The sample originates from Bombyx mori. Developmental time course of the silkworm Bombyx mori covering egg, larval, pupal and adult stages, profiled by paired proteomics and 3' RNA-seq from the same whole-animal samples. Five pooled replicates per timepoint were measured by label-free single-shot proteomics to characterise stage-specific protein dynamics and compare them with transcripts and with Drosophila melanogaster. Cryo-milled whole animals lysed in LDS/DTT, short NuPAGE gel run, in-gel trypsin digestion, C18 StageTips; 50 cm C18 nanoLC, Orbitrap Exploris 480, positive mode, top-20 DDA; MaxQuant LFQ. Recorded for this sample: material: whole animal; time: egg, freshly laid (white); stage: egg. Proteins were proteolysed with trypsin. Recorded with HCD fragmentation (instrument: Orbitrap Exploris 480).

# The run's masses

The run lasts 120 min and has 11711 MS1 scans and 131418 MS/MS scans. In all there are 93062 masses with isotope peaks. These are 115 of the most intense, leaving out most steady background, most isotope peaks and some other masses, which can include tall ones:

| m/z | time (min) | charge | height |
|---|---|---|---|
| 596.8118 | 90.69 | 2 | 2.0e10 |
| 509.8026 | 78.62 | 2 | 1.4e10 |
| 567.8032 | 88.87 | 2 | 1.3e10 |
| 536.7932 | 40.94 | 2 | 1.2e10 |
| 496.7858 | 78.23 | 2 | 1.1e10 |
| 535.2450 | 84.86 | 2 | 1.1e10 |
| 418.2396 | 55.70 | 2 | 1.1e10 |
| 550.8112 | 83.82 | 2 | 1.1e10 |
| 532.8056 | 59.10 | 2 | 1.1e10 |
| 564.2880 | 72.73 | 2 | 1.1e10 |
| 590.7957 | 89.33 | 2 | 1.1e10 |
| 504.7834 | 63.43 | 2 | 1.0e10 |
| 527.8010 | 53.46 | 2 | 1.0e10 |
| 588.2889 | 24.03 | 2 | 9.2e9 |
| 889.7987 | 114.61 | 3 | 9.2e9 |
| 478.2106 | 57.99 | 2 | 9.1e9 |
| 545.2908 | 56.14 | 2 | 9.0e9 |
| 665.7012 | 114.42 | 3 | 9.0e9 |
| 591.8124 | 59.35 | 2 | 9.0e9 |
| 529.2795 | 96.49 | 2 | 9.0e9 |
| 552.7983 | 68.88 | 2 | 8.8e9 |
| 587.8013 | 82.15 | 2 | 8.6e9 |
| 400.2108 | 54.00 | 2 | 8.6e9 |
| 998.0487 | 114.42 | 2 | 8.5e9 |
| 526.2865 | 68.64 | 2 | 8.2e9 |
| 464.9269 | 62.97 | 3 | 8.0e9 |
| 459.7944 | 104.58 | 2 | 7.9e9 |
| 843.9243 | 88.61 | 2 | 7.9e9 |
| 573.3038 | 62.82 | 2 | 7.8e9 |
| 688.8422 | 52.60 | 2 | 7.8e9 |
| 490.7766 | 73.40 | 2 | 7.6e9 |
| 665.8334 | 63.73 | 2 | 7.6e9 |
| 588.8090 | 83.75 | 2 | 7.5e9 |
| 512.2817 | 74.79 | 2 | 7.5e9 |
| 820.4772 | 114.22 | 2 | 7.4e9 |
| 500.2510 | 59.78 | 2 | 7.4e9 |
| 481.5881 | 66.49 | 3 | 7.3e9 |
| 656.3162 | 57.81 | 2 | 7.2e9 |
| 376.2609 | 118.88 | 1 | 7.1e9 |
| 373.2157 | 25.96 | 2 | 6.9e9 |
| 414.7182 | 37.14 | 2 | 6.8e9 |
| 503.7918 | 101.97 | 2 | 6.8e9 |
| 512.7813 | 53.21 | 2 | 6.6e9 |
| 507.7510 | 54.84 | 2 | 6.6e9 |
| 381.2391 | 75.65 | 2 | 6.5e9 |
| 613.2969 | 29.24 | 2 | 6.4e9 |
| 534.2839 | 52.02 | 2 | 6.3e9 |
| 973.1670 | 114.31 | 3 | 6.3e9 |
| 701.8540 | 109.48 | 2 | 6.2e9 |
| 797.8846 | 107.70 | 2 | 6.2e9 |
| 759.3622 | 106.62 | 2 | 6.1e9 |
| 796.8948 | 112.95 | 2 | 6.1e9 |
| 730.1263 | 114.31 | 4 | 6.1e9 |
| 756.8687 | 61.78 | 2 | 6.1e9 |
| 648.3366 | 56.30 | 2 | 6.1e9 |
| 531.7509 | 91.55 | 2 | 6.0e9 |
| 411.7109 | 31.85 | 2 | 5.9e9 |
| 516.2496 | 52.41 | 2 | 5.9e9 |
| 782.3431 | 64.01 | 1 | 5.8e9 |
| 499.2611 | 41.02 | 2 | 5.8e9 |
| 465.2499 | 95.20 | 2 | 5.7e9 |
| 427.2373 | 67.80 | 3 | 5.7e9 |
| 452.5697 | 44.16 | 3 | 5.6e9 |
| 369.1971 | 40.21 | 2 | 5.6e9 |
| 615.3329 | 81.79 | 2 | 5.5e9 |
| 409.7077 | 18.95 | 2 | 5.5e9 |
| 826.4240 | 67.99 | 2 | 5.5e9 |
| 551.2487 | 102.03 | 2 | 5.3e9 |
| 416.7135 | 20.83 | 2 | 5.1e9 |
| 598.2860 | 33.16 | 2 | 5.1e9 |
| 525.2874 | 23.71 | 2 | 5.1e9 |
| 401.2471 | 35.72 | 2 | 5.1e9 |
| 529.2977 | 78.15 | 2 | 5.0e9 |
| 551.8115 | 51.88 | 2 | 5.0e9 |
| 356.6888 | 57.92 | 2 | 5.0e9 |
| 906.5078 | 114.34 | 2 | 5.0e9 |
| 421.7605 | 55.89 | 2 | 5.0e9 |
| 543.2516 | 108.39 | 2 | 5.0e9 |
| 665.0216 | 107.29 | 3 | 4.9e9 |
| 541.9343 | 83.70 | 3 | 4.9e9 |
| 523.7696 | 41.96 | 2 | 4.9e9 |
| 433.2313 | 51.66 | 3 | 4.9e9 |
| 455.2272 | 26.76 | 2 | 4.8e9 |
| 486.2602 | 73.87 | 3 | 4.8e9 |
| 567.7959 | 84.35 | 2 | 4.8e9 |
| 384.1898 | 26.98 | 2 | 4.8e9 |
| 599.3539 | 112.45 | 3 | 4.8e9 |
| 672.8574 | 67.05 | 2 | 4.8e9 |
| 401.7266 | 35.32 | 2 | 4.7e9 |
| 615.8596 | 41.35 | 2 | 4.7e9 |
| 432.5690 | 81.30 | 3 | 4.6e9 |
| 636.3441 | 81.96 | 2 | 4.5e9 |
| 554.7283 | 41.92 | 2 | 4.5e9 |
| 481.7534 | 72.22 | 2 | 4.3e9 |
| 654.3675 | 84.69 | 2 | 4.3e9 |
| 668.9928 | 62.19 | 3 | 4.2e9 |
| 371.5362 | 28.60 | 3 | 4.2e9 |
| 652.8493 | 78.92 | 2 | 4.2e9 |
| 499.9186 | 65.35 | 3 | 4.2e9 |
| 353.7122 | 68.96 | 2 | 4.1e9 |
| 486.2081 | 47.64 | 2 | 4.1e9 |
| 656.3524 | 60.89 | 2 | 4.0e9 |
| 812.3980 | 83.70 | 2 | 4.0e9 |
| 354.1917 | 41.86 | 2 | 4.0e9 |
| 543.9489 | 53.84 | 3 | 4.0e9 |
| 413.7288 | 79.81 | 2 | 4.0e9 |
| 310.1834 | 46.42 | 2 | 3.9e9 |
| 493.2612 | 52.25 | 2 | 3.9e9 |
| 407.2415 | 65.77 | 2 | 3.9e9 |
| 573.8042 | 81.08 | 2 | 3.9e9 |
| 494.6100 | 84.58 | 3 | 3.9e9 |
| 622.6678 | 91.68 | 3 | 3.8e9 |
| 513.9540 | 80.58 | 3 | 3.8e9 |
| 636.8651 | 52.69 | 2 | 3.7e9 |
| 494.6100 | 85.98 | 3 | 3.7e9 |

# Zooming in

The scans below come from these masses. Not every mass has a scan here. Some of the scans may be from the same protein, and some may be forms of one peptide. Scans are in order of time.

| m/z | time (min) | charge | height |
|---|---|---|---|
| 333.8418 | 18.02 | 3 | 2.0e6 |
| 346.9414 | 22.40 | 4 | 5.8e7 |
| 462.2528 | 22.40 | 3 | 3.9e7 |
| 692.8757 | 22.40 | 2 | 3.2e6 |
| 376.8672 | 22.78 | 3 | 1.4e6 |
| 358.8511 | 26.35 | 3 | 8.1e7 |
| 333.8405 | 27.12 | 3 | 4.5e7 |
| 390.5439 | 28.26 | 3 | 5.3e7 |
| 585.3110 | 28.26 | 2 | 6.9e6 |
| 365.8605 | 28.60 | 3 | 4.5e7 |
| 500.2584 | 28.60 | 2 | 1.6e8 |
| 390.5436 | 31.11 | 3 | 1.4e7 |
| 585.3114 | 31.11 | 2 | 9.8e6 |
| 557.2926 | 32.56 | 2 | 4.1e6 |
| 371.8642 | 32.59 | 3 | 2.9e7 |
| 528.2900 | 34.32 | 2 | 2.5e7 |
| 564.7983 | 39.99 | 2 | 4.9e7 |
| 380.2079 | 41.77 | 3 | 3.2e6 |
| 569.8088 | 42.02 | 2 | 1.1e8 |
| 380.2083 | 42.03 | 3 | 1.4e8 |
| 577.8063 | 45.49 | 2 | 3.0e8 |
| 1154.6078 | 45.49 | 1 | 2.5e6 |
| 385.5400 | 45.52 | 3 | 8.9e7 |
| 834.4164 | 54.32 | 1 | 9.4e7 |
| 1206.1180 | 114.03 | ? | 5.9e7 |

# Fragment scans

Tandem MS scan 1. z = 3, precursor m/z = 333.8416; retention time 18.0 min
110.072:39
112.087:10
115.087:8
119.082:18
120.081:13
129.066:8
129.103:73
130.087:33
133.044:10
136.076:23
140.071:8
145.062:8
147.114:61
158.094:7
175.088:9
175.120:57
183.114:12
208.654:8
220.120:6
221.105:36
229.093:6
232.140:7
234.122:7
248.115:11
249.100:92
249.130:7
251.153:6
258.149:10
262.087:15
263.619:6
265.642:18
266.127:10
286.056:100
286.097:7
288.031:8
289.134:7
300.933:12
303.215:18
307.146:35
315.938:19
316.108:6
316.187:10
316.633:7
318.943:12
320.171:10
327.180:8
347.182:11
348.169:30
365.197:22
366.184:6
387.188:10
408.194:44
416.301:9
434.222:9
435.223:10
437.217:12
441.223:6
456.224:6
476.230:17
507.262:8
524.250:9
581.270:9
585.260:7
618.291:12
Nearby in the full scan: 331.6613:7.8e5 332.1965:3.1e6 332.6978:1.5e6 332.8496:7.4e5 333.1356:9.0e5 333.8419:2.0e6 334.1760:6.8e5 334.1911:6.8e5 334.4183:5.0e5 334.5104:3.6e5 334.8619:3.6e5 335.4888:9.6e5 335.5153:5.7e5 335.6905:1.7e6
Leading candidate: QHVQVTC[Carbamidomethyl]K (99%)
Interpreted peaks: 147.11: y1; 307.15: y2; 408.19: y3; 507.26: y4; 266.13: b2; 365.20: b3; 129.10: y1-H2O; 130.09: y1-NH3; 289.13: y2-H2O; 618.29: y5-NH3; 248.12: b2-H2O; 249.10: b2-NH3; 347.18: b3-H2O; 348.17: b3-NH3; 476.23: b4-NH3; 110.07: immonium H; 133.04: immonium C(cam)

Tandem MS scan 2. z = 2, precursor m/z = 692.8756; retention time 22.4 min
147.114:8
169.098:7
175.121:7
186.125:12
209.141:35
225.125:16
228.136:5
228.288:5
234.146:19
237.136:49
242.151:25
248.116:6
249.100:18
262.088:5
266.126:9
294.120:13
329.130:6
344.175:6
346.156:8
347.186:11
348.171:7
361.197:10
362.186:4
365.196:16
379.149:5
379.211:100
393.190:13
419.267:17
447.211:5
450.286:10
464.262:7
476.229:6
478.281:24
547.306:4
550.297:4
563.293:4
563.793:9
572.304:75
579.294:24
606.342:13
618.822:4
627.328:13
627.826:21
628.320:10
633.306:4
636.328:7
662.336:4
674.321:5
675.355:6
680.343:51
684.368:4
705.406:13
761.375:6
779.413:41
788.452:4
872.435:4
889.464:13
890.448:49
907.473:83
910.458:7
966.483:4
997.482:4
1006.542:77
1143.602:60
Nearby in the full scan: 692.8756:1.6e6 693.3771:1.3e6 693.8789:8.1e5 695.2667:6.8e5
Leading candidate: IQHVQVTC[Carbamidomethyl]K[Carbamidomethyl]SK (90%)
Interpreted peaks: 147.11: y1; 234.15: y2; 419.27: y3; 579.29: y4; 680.34: y5; 779.41: y6; 907.47: y7; 1006.54: y8; 1143.60: y9; 572.30: y9 2+; 636.33: y10 2+; 242.15: b2; 379.21: b3; 478.28: b4; 606.34: b5; 705.41: b6; 966.48: b8; 662.34: y5-H2O; 889.46: y7-H2O; 890.45: y7-NH3; 563.29: y9-H2O 2+; 563.79: y9-NH3 2+; 627.33: y10-H2O 2+; 627.83: y10-NH3 2+; 225.13: b2-NH3; 361.20: b3-H2O; 362.19: b3-NH3; 788.45: b7-H2O; 450.29: a4; 684.37: precursor-NH3 2+; 209.14: int. HV-CO; 228.14: int. VQ; 237.14: int. HV; 262.09: int. TC[Carbamidomethyl]; 266.13: int. QH; 346.16: int. C[Carbamidomethyl]K[Carbamidomethyl]; 365.20: int. QHV; 464.26: int. HVQV

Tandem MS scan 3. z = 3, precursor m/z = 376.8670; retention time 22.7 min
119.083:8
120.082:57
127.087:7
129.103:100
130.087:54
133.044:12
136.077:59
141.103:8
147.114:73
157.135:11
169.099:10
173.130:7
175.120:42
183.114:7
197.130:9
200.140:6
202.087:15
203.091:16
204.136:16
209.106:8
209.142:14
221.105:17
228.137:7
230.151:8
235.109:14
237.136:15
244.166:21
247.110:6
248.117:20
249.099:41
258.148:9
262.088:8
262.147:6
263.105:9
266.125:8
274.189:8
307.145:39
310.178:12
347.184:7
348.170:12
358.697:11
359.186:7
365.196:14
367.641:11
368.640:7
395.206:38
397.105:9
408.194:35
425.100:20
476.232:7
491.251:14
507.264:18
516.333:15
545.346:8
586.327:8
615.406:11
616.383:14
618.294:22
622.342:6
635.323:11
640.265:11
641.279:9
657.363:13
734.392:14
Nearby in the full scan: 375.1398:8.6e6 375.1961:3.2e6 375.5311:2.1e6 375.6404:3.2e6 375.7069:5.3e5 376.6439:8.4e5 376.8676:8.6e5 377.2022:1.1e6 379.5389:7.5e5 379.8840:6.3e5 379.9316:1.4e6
Relative to scan 1, this peptide measures about 129.08 Da heavier. Recurring here: that scan's y1, y2, y3 and y4. Moved by the same mass: scan 1's b2 to 395.21 (b3 here).
Leading candidate: IQH[Oxidation]VQVTC[Carbamidomethyl]K (70%) or another sequence or form (30%)
Interpreted peaks: 147.11: y1; 307.15: y2; 408.19: y3; 507.26: y4; 635.32: y5; 734.39: y6; 395.21: b3; 129.10: y1-H2O; 130.09: y1-NH3; 618.29: y5-NH3; 358.70: y6-H2O 2+; 359.19: y6-NH3 2+; 133.04: immonium C(cam)

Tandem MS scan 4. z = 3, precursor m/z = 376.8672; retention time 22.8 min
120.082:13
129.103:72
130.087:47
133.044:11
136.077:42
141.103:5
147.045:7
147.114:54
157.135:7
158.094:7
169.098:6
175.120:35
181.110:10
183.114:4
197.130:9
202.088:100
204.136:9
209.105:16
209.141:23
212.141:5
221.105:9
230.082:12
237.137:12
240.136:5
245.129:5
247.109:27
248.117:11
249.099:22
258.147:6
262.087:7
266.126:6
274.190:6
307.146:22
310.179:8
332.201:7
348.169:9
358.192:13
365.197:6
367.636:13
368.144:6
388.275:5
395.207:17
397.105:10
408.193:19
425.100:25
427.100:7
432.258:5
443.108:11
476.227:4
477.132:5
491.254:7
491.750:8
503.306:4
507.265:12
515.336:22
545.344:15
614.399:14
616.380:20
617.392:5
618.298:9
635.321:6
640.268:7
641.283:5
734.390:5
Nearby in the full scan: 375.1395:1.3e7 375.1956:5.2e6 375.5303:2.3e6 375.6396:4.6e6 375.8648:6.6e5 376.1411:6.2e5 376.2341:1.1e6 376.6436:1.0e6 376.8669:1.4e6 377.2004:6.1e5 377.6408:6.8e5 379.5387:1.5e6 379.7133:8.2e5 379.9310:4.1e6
Compared with scan 1, the neutral mass is about 129.08 Da heavier. Recurring here: that scan's y1, y2, y3 and y4. Shifted by that mass: that scan's b2 to 395.21 (b3 here).
Leading candidate: IQH[Oxidation]VQVTC[Carbamidomethyl]K (65%) or another sequence or form (35%)
Interpreted peaks: 147.11: y1; 307.15: y2; 408.19: y3; 507.27: y4; 635.32: y5; 734.39: y6; 395.21: b3; 491.75: b8 2+; 129.10: y1-H2O; 130.09: y1-NH3; 245.13: y4-H2O 2+; 618.30: y5-NH3; 133.04: immonium C(cam)

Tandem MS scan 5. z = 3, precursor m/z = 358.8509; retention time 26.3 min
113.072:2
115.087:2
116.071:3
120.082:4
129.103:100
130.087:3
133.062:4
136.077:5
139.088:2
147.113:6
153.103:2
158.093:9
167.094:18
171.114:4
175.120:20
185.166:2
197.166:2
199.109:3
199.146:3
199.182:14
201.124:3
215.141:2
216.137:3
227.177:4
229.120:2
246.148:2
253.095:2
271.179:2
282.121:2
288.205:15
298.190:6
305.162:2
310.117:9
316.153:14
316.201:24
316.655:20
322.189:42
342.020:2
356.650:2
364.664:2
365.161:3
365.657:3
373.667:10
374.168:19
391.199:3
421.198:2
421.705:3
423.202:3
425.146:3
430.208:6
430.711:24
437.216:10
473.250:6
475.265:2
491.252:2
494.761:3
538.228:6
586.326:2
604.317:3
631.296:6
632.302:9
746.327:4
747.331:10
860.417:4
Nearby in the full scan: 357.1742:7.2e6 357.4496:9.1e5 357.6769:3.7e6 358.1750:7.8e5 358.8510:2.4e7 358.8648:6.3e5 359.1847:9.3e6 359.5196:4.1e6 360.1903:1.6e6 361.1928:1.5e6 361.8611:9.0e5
Leading candidate: SKLDH[Carbamidomethyl]DFR (75%) or another sequence or form (25%)
Interpreted peaks: 175.12: y1; 322.19: y2; 437.22: y3; 631.30: y4; 316.15: y4 2+; 746.33: y5; 373.67: y5 2+; 430.21: y6 2+; 216.14: b2; 158.09: y1-NH3; 305.16: y2-NH3; 364.66: y5-H2O 2+; 199.11: b2-NH3; 423.20: int. LDH[Carbamidomethyl]; 425.15: int. DH[Carbamidomethyl]D; 538.23: int. LDH[Carbamidomethyl]D; 120.08: immonium F

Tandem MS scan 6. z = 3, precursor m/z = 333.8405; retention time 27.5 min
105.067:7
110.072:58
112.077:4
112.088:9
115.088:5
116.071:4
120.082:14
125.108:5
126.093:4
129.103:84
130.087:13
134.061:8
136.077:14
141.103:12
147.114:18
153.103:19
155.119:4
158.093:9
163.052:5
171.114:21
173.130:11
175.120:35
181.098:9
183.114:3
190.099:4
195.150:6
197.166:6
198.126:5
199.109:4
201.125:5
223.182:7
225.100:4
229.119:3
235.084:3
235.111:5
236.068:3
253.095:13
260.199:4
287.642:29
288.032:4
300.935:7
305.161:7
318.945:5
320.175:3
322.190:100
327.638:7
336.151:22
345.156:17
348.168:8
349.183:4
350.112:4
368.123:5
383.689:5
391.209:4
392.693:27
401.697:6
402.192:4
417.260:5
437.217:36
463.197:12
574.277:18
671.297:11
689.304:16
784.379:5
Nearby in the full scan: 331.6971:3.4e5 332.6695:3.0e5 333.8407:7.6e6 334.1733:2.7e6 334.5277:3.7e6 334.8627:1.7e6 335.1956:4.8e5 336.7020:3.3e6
Leading candidate: S[Dehydrated]KLDHDFR (45%) or SKLD[Dehydrated]HDFR (40%) or another sequence or form (15%)
Same sequence; the site is what is uncertain.
Interpreted peaks (first sequence): 175.12: y1; 322.19: y2; 437.22: y3; 574.28: y4; 287.64: y4 2+; 689.30: y5; 345.16: y5 2+; 401.70: y6 2+; 198.13: b2; 158.09: y1-NH3; 305.16: y2-NH3; 671.30: y5-H2O; 336.15: y5-H2O 2+; 784.38: y6-H2O; 392.69: y6-H2O 2+; 181.10: b2-NH3; 201.13: int. LD-CO; 225.10: int. DH-CO; 229.12: int. LD; 253.10: int. DH; 368.12: int. DHD; 110.07: immonium H; 112.09: immonium R-NH3; 120.08: immonium F

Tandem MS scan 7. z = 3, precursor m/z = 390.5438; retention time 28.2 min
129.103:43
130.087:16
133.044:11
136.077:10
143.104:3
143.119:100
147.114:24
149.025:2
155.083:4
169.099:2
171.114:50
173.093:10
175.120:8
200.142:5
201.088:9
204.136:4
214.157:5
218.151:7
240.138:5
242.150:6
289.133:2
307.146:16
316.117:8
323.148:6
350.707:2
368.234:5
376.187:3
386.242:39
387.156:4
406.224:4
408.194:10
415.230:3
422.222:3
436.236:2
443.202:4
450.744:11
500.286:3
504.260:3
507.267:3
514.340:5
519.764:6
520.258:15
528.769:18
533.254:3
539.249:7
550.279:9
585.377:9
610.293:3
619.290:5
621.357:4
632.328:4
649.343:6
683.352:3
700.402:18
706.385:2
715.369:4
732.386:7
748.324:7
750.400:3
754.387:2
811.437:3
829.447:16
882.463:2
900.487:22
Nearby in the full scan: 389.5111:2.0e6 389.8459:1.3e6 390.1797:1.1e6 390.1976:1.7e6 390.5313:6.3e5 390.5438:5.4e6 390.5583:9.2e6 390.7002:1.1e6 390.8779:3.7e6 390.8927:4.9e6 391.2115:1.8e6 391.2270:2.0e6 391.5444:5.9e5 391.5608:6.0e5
Against scan 1, this peptide measures about 170.11 Da heavier. Recurring here: scan 1's y1, y2, y3 and y4. Shifted by that mass: scan 1's b2 to 436.24 (b3 here).
Leading candidate: IQH[Carbamidomethyl]VQVTC[Carbamidomethyl]K (85%) or another sequence or form (15%)
Interpreted peaks: 147.11: y1; 307.15: y2; 408.19: y3; 507.27: y4; 528.77: y8 2+; 242.15: b2; 436.24: b3; 129.10: y1-H2O; 130.09: y1-NH3; 289.13: y2-H2O; 519.76: y8-H2O 2+; 520.26: y8-NH3 2+; 214.16: a2; 133.04: immonium C(cam)

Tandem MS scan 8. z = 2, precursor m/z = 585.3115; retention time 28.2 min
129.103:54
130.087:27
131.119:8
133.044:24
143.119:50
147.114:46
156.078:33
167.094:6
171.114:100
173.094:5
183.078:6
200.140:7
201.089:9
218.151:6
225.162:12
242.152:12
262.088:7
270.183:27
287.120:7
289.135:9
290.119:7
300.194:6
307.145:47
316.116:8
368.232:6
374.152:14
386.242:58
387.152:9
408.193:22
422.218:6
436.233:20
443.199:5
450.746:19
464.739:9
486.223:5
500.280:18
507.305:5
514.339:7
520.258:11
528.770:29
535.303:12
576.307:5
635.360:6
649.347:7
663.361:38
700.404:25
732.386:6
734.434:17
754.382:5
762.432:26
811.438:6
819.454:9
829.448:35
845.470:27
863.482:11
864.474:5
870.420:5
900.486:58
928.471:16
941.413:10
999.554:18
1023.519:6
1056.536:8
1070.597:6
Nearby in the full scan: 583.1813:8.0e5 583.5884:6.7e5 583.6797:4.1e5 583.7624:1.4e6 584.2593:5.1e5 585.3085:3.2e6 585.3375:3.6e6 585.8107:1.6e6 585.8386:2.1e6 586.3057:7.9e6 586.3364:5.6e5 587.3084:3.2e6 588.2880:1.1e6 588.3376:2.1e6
Same neutral mass as scan 7, in a different charge state and at about the same time. The peaks in common include that scan's b2, b3, y1, y2, y3 and y8 2+.
Leading candidate: IQH[Carbamidomethyl]VQVTC[Carbamidomethyl]K (90%)
Interpreted peaks: 147.11: y1; 307.15: y2; 408.19: y3; 928.47: y7; 464.74: y7 2+; 1056.54: y8; 528.77: y8 2+; 242.15: b2; 436.23: b3; 535.30: b4; 663.36: b5; 762.43: b6; 863.48: b7; 1023.52: b8; 129.10: y1-H2O; 130.09: y1-NH3; 289.14: y2-H2O; 290.12: y2-NH3; 520.26: y8-NH3 2+; 845.47: b7-H2O; 507.31: a4; 734.43: a6; 576.31: precursor-H2O 2+; 422.22: int. QH[Carbamidomethyl]V; 133.04: immonium C(cam)

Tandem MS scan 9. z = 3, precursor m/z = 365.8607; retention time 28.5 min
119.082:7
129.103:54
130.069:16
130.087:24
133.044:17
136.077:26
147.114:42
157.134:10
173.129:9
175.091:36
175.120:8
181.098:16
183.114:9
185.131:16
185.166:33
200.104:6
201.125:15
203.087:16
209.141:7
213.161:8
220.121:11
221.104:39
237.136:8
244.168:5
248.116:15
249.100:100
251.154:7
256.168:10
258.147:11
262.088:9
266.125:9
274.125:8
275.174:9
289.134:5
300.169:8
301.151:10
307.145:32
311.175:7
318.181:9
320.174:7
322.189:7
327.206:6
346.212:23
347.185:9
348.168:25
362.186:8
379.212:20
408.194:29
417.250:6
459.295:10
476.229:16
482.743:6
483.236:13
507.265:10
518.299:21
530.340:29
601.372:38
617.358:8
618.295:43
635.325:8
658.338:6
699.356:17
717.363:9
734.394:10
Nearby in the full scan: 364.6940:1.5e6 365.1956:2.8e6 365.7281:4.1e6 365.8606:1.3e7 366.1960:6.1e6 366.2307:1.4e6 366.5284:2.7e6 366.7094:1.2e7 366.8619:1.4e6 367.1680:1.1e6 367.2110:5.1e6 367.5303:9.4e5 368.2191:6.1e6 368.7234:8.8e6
Compared with scan 8, the neutral mass is about 74.05 Da lighter. Recurring here: that scan's y1, y2 and y3.
Leading candidate: IQHVQ[Ammonia-loss]VTC[Carbamidomethyl]K (55%) or IQ[Ammonia-loss]HVQVTC[Carbamidomethyl]K (15%) or another sequence or form (30%)
Same sequence; the site is what is uncertain.
Interpreted peaks (first sequence): 147.11: y1; 307.15: y2; 408.19: y3; 507.27: y4; 618.30: y5; 717.36: y6; 379.21: b3; 129.10: y1-H2O; 130.09: y1-NH3; 289.13: y2-H2O; 699.36: y6-H2O; 482.74: y8-H2O 2+; 483.24: y8-NH3 2+; 362.19: b3-NH3; 348.17: int. HVQ[Ammonia-loss]; 476.23: int. QHVQ[Ammonia-loss]; 133.04: immonium C(cam)

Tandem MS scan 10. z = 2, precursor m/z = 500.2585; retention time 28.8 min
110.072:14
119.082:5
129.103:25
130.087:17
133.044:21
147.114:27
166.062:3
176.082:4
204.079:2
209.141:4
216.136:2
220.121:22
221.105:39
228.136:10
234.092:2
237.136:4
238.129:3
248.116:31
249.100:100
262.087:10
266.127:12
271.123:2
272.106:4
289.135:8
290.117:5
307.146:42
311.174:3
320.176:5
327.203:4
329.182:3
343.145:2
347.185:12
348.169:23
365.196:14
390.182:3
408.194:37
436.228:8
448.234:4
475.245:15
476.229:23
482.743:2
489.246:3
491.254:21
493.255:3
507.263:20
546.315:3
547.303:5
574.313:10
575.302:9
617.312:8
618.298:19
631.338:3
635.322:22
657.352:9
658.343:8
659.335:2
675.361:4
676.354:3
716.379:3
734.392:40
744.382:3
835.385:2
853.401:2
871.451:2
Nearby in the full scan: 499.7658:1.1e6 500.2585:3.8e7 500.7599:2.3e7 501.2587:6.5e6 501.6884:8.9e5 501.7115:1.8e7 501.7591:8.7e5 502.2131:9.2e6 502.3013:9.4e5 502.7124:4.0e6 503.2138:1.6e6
Same neutral mass as scan 1, at another charge, but 11 min later. Recurring here: scan 1's b2, b3, y1, y2, y3 and y4.
Leading candidate: QHVQVTC[Carbamidomethyl]K (99%)
Interpreted peaks: 147.11: y1; 307.15: y2; 408.19: y3; 507.26: y4; 635.32: y5; 734.39: y6; 871.45: y7; 436.23: y7 2+; 266.13: b2; 365.20: b3; 493.26: b4; 853.40: b7; 129.10: y1-H2O; 130.09: y1-NH3; 289.14: y2-H2O; 290.12: y2-NH3; 390.18: y3-H2O; 617.31: y5-H2O; 618.30: y5-NH3; 716.38: y6-H2O; 248.12: b2-H2O; 249.10: b2-NH3; 348.17: b3-NH3; 475.25: b4-H2O; 476.23: b4-NH3; 574.31: b5-H2O; 575.30: b5-NH3; 675.36: b6-H2O; 238.13: a2; 491.25: precursor-H2O 2+; 209.14: int. HV-CO; 228.14: int. VQ; 234.09: int. TC[Carbamidomethyl]-CO; 237.14: int. HV; 262.09: int. TC[Carbamidomethyl]; 311.17: int. QVT-H2O; 327.20: int. VQV; 329.18: int. QVT; 110.07: immonium H; 133.04: immonium C(cam)

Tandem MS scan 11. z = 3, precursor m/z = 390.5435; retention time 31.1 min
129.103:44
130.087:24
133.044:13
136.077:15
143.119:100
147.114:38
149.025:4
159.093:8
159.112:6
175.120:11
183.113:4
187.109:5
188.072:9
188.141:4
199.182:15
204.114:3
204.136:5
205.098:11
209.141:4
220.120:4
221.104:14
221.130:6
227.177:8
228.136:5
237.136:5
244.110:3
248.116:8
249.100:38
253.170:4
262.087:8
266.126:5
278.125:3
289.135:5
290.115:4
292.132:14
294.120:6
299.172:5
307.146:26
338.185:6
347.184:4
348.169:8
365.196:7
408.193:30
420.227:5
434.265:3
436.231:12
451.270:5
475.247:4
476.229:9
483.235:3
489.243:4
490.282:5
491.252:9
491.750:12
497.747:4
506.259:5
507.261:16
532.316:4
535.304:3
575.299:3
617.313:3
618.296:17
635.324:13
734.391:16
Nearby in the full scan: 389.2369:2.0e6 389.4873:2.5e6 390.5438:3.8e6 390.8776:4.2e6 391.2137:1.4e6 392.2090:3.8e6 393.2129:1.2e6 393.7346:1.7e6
The same neutral mass as scan 8, at another charge, but 3 min later. A modification may sit on another residue here, which would move the fragments between the two sites. Recurring here: scan 8's b3, b4, y1, y2 and y3.
Leading candidate: [Carbamidomethyl]-IQHVQVTC[Carbamidomethyl]K (70%) or IQH[Carbamidomethyl]VQVTC[Carbamidomethyl]K (5%) or another sequence or form (25%)
Same sequence; the site is what is uncertain.
Interpreted peaks (first sequence): 147.11: y1; 307.15: y2; 408.19: y3; 507.26: y4; 635.32: y5; 734.39: y6; 299.17: b2; 436.23: b3; 535.30: b4; 129.10: y1-H2O; 130.09: y1-NH3; 289.14: y2-H2O; 290.12: y2-NH3; 489.24: y4-H2O; 617.31: y5-H2O; 618.30: y5-NH3; 491.25: y8-H2O 2+; 491.75: y8-NH3 2+; 143.12: a1; 209.14: int. HV-CO; 228.14: int. VQ; 237.14: int. HV; 262.09: int. TC[Carbamidomethyl]; 266.13: int. QH; 365.20: int. QHV; 133.04: immonium C(cam)

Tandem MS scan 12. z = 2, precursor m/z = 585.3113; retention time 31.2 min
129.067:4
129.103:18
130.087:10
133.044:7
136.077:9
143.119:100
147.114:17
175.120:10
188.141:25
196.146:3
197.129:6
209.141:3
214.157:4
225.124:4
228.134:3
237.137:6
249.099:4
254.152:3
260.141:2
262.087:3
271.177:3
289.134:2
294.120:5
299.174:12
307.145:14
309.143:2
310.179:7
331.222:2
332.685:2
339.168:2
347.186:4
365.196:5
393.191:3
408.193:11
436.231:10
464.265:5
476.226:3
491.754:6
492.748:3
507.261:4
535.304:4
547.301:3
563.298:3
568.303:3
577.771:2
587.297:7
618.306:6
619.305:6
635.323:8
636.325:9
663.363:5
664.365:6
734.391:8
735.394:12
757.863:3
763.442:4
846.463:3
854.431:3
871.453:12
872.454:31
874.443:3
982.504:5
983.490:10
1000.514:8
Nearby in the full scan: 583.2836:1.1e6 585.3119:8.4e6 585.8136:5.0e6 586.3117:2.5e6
The same precursor as scan 8, but 3 min later. A modification may sit on another residue here, which would move the fragments between the two sites. Recurring here: that scan's b3, b4, b5, y1, y2 and y3.
Leading candidate: [Carbamidomethyl]-IQHVQVTC[Carbamidomethyl]K (75%) or another sequence or form (25%)
Interpreted peaks: 147.11: y1; 307.15: y2; 408.19: y3; 507.26: y4; 635.32: y5; 734.39: y6; 871.45: y7; 299.17: b2; 436.23: b3; 535.30: b4; 663.36: b5; 129.10: y1-H2O; 130.09: y1-NH3; 289.13: y2-H2O; 854.43: y7-NH3; 143.12: a1; 271.18: a2; 209.14: int. HV-CO; 228.13: int. VQ; 237.14: int. HV; 262.09: int. TC[Carbamidomethyl]; 365.20: int. QHV; 464.27: int. HVQV; 133.04: immonium C(cam)

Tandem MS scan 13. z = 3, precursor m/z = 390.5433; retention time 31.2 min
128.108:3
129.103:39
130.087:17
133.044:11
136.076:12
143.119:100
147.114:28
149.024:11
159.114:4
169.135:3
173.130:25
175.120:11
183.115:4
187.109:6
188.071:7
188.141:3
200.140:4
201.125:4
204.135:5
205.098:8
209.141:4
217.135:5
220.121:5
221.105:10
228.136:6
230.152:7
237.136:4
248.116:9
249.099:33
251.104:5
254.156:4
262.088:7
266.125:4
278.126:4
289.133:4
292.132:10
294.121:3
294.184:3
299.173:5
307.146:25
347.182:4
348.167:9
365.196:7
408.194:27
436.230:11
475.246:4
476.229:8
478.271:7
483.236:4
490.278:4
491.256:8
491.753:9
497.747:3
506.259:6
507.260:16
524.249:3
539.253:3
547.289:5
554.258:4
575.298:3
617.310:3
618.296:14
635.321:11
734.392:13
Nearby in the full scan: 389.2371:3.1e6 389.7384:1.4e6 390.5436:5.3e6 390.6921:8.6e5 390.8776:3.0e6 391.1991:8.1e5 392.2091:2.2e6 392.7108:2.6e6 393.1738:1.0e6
Same neutral mass as scan 8, in a different charge state, but 3 min later. A modification may sit on another residue here, which would move the fragments between the two sites. Shared peaks include scan 8's b3, y1, y2 and y3.
Leading candidate: [Carbamidomethyl]-IQHVQVTC[Carbamidomethyl]K (70%) or IQH[Carbamidomethyl]VQVTC[Carbamidomethyl]K (5%) or another sequence or form (25%)
Same sequence; the site is what is uncertain.
Interpreted peaks (first sequence): 147.11: y1; 307.15: y2; 408.19: y3; 507.26: y4; 635.32: y5; 734.39: y6; 299.17: b2; 436.23: b3; 129.10: y1-H2O; 130.09: y1-NH3; 289.13: y2-H2O; 617.31: y5-H2O; 618.30: y5-NH3; 491.26: y8-H2O 2+; 143.12: a1; 173.13: int. VT-CO; 183.12: int. VT-H2O; 200.14: int. VQ-CO; 201.13: int. VT; 209.14: int. HV-CO; 228.14: int. VQ; 237.14: int. HV; 262.09: int. TC[Carbamidomethyl]; 266.13: int. QH; 365.20: int. QHV; 133.04: immonium C(cam)

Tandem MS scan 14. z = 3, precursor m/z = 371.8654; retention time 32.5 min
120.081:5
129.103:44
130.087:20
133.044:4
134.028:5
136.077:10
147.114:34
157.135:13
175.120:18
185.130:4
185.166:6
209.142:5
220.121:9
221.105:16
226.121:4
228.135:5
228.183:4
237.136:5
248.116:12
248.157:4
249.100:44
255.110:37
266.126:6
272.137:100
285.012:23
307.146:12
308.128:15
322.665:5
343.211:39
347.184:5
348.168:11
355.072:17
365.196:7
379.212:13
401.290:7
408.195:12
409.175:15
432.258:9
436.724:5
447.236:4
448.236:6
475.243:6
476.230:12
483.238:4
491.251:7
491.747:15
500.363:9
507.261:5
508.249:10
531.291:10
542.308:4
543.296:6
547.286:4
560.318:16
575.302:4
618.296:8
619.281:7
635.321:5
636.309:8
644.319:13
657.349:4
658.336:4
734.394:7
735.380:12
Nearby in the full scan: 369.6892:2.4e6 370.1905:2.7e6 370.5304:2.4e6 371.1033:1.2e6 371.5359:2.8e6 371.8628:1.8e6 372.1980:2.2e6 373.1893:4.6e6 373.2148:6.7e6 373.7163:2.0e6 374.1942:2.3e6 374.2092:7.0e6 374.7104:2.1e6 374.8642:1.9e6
Relative to scan 8, the neutral mass is about 56.03 Da lighter. Recurring here: that scan's y1, y2 and y3. Shifted by that mass, divided by the ion's charge: that scan's y7 2+ to 436.72.
Leading candidate: IQHVQ[Deamidated]VTC[Carbamidomethyl]K (80%) or another sequence or form (20%)
Interpreted peaks: 147.11: y1; 307.15: y2; 408.20: y3; 507.26: y4; 636.31: y5; 735.38: y6; 436.72: y7 2+; 379.21: b3; 129.10: y1-H2O; 130.09: y1-NH3; 618.30: y5-H2O; 619.28: y5-NH3; 491.75: y8-H2O 2+; 475.24: b8-H2O 2+; 133.04: immonium C(cam)

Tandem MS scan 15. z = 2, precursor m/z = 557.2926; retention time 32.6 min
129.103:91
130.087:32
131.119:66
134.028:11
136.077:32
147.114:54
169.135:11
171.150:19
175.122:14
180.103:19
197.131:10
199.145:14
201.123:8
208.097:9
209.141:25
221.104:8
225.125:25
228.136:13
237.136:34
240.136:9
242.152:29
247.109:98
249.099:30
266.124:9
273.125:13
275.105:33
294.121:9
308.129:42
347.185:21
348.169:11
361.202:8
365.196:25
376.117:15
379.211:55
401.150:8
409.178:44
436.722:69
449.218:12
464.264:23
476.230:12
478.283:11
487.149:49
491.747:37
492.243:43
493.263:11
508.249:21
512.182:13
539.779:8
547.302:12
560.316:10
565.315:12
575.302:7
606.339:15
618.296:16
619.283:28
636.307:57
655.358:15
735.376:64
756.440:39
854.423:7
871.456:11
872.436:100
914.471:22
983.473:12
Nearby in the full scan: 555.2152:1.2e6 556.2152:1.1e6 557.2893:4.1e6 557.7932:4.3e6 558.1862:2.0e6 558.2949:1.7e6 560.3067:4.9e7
Leading candidate: no reliable match

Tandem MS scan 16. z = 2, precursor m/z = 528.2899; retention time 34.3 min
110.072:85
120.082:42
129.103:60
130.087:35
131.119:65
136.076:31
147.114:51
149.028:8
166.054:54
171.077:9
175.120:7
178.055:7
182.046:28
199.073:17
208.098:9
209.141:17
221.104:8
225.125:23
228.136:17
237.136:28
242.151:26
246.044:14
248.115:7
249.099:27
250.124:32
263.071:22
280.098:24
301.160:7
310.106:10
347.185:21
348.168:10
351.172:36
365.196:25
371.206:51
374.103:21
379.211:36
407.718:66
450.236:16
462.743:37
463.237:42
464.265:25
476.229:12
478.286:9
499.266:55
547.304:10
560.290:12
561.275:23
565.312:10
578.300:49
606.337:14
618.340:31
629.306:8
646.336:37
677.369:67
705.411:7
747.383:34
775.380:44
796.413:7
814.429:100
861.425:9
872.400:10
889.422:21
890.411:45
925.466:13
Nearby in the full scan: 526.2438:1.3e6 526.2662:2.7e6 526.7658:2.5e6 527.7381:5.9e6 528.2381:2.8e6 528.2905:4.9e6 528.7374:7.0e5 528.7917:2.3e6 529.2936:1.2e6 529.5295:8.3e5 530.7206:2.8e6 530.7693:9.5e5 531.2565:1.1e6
Compared with scan 8, the neutral mass is about 114.04 Da lighter. The peaks in common include that scan's b2 and y1. Moved by the same mass, divided by the ion's charge: that scan's y7 to 814.43, y7 2+ to 407.72.
Leading candidate: IQHVQVTCK (99%)
Interpreted peaks: 147.11: y1; 250.12: y2; 351.17: y3; 450.24: y4; 578.30: y5; 677.37: y6; 814.43: y7; 407.72: y7 2+; 242.15: b2; 379.21: b3; 606.34: b5; 705.41: b6; 129.10: y1-H2O; 130.09: y1-NH3; 560.29: y5-H2O; 561.28: y5-NH3; 796.41: y7-H2O; 925.47: y8-NH3; 462.74: y8-H2O 2+; 463.24: y8-NH3 2+; 225.13: b2-NH3; 209.14: int. HV-CO; 228.14: int. VQ; 237.14: int. HV; 365.20: int. QHV; 464.27: int. HVQV; 110.07: immonium H

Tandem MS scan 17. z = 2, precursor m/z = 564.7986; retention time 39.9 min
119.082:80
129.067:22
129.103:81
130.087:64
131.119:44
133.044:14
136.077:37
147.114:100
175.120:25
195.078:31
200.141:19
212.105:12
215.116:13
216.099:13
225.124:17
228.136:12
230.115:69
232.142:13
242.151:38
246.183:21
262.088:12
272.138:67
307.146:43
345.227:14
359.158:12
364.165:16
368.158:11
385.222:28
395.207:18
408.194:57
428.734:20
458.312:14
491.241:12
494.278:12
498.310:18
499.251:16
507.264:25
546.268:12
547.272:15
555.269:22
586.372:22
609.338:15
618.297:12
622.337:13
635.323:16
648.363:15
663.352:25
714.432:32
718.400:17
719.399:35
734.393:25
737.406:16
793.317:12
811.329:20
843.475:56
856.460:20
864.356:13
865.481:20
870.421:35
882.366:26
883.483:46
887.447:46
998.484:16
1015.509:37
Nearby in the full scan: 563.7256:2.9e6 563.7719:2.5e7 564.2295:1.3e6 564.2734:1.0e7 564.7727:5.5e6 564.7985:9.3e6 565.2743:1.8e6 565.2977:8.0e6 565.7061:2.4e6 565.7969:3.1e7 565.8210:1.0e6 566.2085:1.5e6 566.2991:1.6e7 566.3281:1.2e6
Against scan 8, the neutral mass is about 41.03 Da lighter. The peaks in common include that scan's b2, y1, y2 and y3. Shifted by that mass: scan 8's b3 to 395.21, b4 to 494.28, b5 to 622.34, y7 to 887.45, y8 to 1015.51.
Leading candidate: IQH[Oxidation]VQVTC[Carbamidomethyl]K (90%)
Interpreted peaks: 147.11: y1; 307.15: y2; 408.19: y3; 507.26: y4; 635.32: y5; 734.39: y6; 887.45: y7; 1015.51: y8; 242.15: b2; 395.21: b3; 494.28: b4; 622.34: b5; 129.10: y1-H2O; 130.09: y1-NH3; 618.30: y5-NH3; 870.42: y7-NH3; 998.48: y8-NH3; 499.25: y8-H2O 2+; 225.12: b2-NH3; 133.04: immonium C(cam)

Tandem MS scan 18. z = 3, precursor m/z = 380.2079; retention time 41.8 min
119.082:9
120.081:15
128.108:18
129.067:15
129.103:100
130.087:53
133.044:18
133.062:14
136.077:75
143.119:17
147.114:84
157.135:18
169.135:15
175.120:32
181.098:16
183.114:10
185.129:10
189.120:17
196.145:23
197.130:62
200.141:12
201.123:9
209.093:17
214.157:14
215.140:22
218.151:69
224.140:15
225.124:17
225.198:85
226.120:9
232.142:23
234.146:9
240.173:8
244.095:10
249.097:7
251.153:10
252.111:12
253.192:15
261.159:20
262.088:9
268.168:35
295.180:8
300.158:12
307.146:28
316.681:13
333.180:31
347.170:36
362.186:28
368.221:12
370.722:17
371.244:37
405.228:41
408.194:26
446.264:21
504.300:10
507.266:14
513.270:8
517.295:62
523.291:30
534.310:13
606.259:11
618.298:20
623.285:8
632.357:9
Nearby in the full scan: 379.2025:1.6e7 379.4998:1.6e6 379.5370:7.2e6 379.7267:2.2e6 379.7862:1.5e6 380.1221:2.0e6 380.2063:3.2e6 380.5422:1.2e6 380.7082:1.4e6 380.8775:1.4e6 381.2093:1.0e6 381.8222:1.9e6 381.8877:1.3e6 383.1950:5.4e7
Against scan 8, this peptide measures about 31.01 Da lighter. Recurring here: scan 8's y1, y2 and y3. Moved by the same mass: scan 8's b3 to 405.23, b4 to 504.30, b5 to 632.36.
Leading candidate: [Delta:H(2)C(2)]-IQHVQVTC[Carbamidomethyl]K (75%) or another sequence or form (25%)
Interpreted peaks: 147.11: y1; 307.15: y2; 408.19: y3; 507.27: y4; 268.17: b2; 405.23: b3; 504.30: b4; 632.36: b5; 316.68: b5 2+; 129.10: y1-H2O; 130.09: y1-NH3; 618.30: y5-NH3; 240.17: a2; 133.04: immonium C(cam)

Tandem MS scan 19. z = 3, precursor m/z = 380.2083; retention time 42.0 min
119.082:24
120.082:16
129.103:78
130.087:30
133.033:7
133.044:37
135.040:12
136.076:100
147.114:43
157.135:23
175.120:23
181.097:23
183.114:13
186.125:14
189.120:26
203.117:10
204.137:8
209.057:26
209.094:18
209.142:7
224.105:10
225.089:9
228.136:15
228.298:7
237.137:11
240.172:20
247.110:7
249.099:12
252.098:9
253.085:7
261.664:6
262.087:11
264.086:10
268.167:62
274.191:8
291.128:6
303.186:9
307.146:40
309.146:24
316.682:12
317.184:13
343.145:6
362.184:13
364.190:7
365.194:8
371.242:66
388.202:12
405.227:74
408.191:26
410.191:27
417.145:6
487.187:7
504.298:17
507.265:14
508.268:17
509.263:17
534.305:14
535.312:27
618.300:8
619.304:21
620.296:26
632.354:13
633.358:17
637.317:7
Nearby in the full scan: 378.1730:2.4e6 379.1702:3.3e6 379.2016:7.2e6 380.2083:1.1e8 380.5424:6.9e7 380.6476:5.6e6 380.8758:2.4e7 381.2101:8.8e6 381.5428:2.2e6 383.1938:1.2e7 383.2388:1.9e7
Relative to scan 8, this peptide measures about 31.01 Da lighter. Recurring here: scan 8's y1, y2 and y3. Moved by the same mass: scan 8's b3 to 405.23, b4 to 504.30, b5 to 632.35.
Leading candidate: [Delta:H(2)C(2)]-IQHVQVTC[Carbamidomethyl]K (85%) or another sequence or form (15%)
Interpreted peaks: 147.11: y1; 307.15: y2; 408.19: y3; 507.27: y4; 268.17: b2; 405.23: b3; 203.12: b3 2+; 504.30: b4; 632.35: b5; 316.68: b5 2+; 129.10: y1-H2O; 130.09: y1-NH3; 618.30: y5-NH3; 388.20: b3-NH3; 240.17: a2; 365.19: int. QHV; 133.04: immonium C(cam)

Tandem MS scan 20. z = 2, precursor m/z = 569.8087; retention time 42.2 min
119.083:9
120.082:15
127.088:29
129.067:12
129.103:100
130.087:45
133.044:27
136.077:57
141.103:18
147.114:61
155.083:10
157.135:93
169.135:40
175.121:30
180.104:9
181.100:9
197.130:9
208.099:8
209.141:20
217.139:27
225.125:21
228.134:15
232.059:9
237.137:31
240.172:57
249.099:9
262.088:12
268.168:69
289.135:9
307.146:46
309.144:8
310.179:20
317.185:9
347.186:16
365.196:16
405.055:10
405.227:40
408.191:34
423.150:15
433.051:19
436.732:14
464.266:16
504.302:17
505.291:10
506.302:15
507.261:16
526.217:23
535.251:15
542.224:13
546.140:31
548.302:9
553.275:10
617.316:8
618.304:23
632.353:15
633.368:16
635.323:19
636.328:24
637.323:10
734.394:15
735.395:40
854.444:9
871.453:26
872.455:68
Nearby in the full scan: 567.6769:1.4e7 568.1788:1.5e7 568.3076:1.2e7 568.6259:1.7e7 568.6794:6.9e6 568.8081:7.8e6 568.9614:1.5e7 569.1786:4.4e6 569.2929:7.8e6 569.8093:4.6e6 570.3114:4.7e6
Same neutral mass as scan 19, in a different charge state and at about the same time. Shared peaks include that scan's b2, b3, b4, b5, y1, y2, y3 and y4.
Leading candidate: [Delta:H(2)C(2)]-IQHVQVTC[Carbamidomethyl]K (90%)
Interpreted peaks: 147.11: y1; 307.15: y2; 408.19: y3; 507.26: y4; 635.32: y5; 734.39: y6; 871.45: y7; 268.17: b2; 405.23: b3; 504.30: b4; 632.35: b5; 129.10: y1-H2O; 130.09: y1-NH3; 289.14: y2-H2O; 617.32: y5-H2O; 240.17: a2; 365.20: int. QHV; 464.27: int. HVQV; 133.04: immonium C(cam)

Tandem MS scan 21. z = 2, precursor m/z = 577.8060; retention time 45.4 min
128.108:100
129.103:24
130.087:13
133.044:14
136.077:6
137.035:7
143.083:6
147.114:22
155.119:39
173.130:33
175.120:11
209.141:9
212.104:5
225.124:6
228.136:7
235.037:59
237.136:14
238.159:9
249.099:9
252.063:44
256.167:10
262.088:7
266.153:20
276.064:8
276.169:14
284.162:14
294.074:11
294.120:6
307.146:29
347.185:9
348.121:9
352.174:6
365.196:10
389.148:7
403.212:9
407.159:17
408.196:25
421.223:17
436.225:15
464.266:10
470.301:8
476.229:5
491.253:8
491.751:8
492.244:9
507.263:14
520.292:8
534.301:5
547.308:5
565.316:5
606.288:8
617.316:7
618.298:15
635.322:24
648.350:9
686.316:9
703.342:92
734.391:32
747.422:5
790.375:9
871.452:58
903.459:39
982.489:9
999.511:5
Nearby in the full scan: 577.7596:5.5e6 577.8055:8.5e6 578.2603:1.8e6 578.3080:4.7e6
Relative to scan 8, the neutral mass is about 15.01 Da lighter. The peaks in common include that scan's y1, y2 and y3. Shifted by that mass: that scan's b3 to 421.22, b4 to 520.29, b5 to 648.35, b6 to 747.42.
Leading candidate: [Acetyl]-IQHVQVTC[Carbamidomethyl]K (85%) or another sequence or form (15%)
Interpreted peaks: 147.11: y1; 307.15: y2; 408.20: y3; 507.26: y4; 635.32: y5; 734.39: y6; 871.45: y7; 436.23: y7 2+; 999.51: y8; 284.16: b2; 421.22: b3; 520.29: b4; 648.35: b5; 747.42: b6; 129.10: y1-H2O; 130.09: y1-NH3; 617.32: y5-H2O; 618.30: y5-NH3; 982.49: y8-NH3; 491.25: y8-H2O 2+; 491.75: y8-NH3 2+; 266.15: b2-H2O; 403.21: b3-H2O; 128.11: a1; 256.17: a2; 209.14: int. HV-CO; 228.14: int. VQ; 237.14: int. HV; 262.09: int. TC[Carbamidomethyl]; 365.20: int. QHV; 464.27: int. HVQV; 133.04: immonium C(cam)

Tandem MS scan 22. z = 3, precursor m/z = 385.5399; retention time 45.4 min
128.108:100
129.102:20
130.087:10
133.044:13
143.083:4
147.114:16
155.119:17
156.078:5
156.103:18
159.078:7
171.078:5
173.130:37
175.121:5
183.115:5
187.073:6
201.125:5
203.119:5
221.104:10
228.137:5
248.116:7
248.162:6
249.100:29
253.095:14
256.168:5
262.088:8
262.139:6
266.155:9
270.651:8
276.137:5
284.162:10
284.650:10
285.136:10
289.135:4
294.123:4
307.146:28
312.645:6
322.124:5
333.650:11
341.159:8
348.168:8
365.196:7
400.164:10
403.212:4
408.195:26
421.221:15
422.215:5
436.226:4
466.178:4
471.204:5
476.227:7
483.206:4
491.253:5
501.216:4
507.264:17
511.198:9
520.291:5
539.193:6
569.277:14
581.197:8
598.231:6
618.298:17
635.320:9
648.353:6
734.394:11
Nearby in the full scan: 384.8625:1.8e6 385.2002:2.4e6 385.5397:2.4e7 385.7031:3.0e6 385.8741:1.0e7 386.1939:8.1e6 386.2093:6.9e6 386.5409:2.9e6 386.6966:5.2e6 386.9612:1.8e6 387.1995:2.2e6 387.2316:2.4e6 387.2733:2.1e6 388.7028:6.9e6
Same neutral mass as scan 21, at another charge and at about the same time. Recurring here: scan 21's b5, y1, y2, y3, y4, y5, y6 and y7 2+.
Leading candidate: [Acetyl]-IQHVQVTC[Carbamidomethyl]K (90%)
Interpreted peaks: 147.11: y1; 307.15: y2; 408.20: y3; 507.26: y4; 635.32: y5; 734.39: y6; 436.23: y7 2+; 156.10: b1; 284.16: b2; 421.22: b3; 520.29: b4; 648.35: b5; 129.10: y1-H2O; 130.09: y1-NH3; 289.14: y2-H2O; 618.30: y5-NH3; 491.25: y8-H2O 2+; 266.16: b2-H2O; 403.21: b3-H2O; 128.11: a1; 256.17: a2; 173.13: int. VT-CO; 183.12: int. VT-H2O; 201.13: int. VT; 228.14: int. VQ; 262.09: int. TC[Carbamidomethyl]; 365.20: int. QHV; 133.04: immonium C(cam)

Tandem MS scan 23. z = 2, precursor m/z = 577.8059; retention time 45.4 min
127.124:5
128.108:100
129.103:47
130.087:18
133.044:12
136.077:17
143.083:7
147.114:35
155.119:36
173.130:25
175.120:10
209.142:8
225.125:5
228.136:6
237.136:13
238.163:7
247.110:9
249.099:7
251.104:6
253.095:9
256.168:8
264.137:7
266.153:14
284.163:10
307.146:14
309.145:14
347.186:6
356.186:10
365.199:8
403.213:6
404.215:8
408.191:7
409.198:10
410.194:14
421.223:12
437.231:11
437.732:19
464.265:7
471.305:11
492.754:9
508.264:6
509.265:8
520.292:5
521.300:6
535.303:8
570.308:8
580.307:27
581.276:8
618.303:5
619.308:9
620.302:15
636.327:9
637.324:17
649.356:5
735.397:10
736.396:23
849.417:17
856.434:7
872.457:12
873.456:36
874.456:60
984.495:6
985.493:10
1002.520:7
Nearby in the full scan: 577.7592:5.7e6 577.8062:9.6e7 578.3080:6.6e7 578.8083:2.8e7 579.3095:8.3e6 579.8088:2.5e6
The same precursor as scan 21 and at about the same time. Recurring here: scan 21's b2, b3, b4, y1, y2 and y3.
Leading candidate: [Acetyl]-IQHVQVTC[Carbamidomethyl]K (75%) or another sequence or form (25%)
Interpreted peaks: 147.11: y1; 307.15: y2; 408.19: y3; 284.16: b2; 421.22: b3; 520.29: b4; 129.10: y1-H2O; 130.09: y1-NH3; 618.30: y5-NH3; 266.15: b2-H2O; 403.21: b3-H2O; 128.11: a1; 256.17: a2; 365.20: int. QHV; 464.27: int. HVQV; 133.04: immonium C(cam)

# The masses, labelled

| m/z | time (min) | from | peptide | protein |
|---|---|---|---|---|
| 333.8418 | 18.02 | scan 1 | QHVQVTC[Carbamidomethyl]K | VG |
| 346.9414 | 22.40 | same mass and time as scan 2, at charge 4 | IQHVQVTC[Carbamidomethyl]K[Carbamidomethyl]SK | VG |
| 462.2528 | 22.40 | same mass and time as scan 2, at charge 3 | IQHVQVTC[Carbamidomethyl]K[Carbamidomethyl]SK | VG |
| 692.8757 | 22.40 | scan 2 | IQHVQVTC[Carbamidomethyl]K[Carbamidomethyl]SK | VG |
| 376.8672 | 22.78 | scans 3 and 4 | IQH[Oxidation]VQVTC[Carbamidomethyl]K (uncertain) | VG, if the peptide is right |
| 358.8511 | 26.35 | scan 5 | SKLDH[Carbamidomethyl]DFR (uncertain) | VG, if the peptide is right |
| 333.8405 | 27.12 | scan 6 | S[Dehydrated]KLDHDFR (only a guess) | VG, if the peptide is right |
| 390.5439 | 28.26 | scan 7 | IQH[Carbamidomethyl]VQVTC[Carbamidomethyl]K | VG |
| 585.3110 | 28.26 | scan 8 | IQH[Carbamidomethyl]VQVTC[Carbamidomethyl]K | VG |
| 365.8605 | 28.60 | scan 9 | IQHVQ[Ammonia-loss]VTC[Carbamidomethyl]K (uncertain) | VG, if the peptide is right |
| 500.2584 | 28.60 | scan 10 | QHVQVTC[Carbamidomethyl]K | VG |
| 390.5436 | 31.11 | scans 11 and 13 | [Carbamidomethyl]-IQHVQVTC[Carbamidomethyl]K (uncertain) | VG, if the peptide is right |
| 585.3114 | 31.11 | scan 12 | [Carbamidomethyl]-IQHVQVTC[Carbamidomethyl]K (uncertain) | VG, if the peptide is right |
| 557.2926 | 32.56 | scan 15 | unknown | - |
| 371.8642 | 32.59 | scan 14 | IQHVQ[Deamidated]VTC[Carbamidomethyl]K (uncertain) | VG, if the peptide is right |
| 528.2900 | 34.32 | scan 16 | IQHVQVTCK | VG |
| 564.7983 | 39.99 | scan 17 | IQH[Oxidation]VQVTC[Carbamidomethyl]K | VG |
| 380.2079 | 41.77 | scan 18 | [Delta:H(2)C(2)]-IQHVQVTC[Carbamidomethyl]K (uncertain) | VG, if the peptide is right |
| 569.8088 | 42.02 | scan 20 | [Delta:H(2)C(2)]-IQHVQVTC[Carbamidomethyl]K | VG |
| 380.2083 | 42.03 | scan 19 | [Delta:H(2)C(2)]-IQHVQVTC[Carbamidomethyl]K | VG |
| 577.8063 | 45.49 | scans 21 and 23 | [Acetyl]-IQHVQVTC[Carbamidomethyl]K | VG |
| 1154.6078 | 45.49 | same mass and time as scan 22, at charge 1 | [Acetyl]-IQHVQVTC[Carbamidomethyl]K | VG |
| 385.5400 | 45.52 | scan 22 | [Acetyl]-IQHVQVTC[Carbamidomethyl]K | VG |
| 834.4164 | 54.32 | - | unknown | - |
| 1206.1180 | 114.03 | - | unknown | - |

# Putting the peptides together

- Scans 1, 2, 7, 8, 10, 16, 17, 19, 20, 21 and 22: 3 peptides of Vitellogenin (VG, Q27309). These scans cover residues 1735-1745 of its 1782 residues. Scans 3, 4, 5, 6, 9, 11, 12, 13, 14, 18 and 23 may belong here too.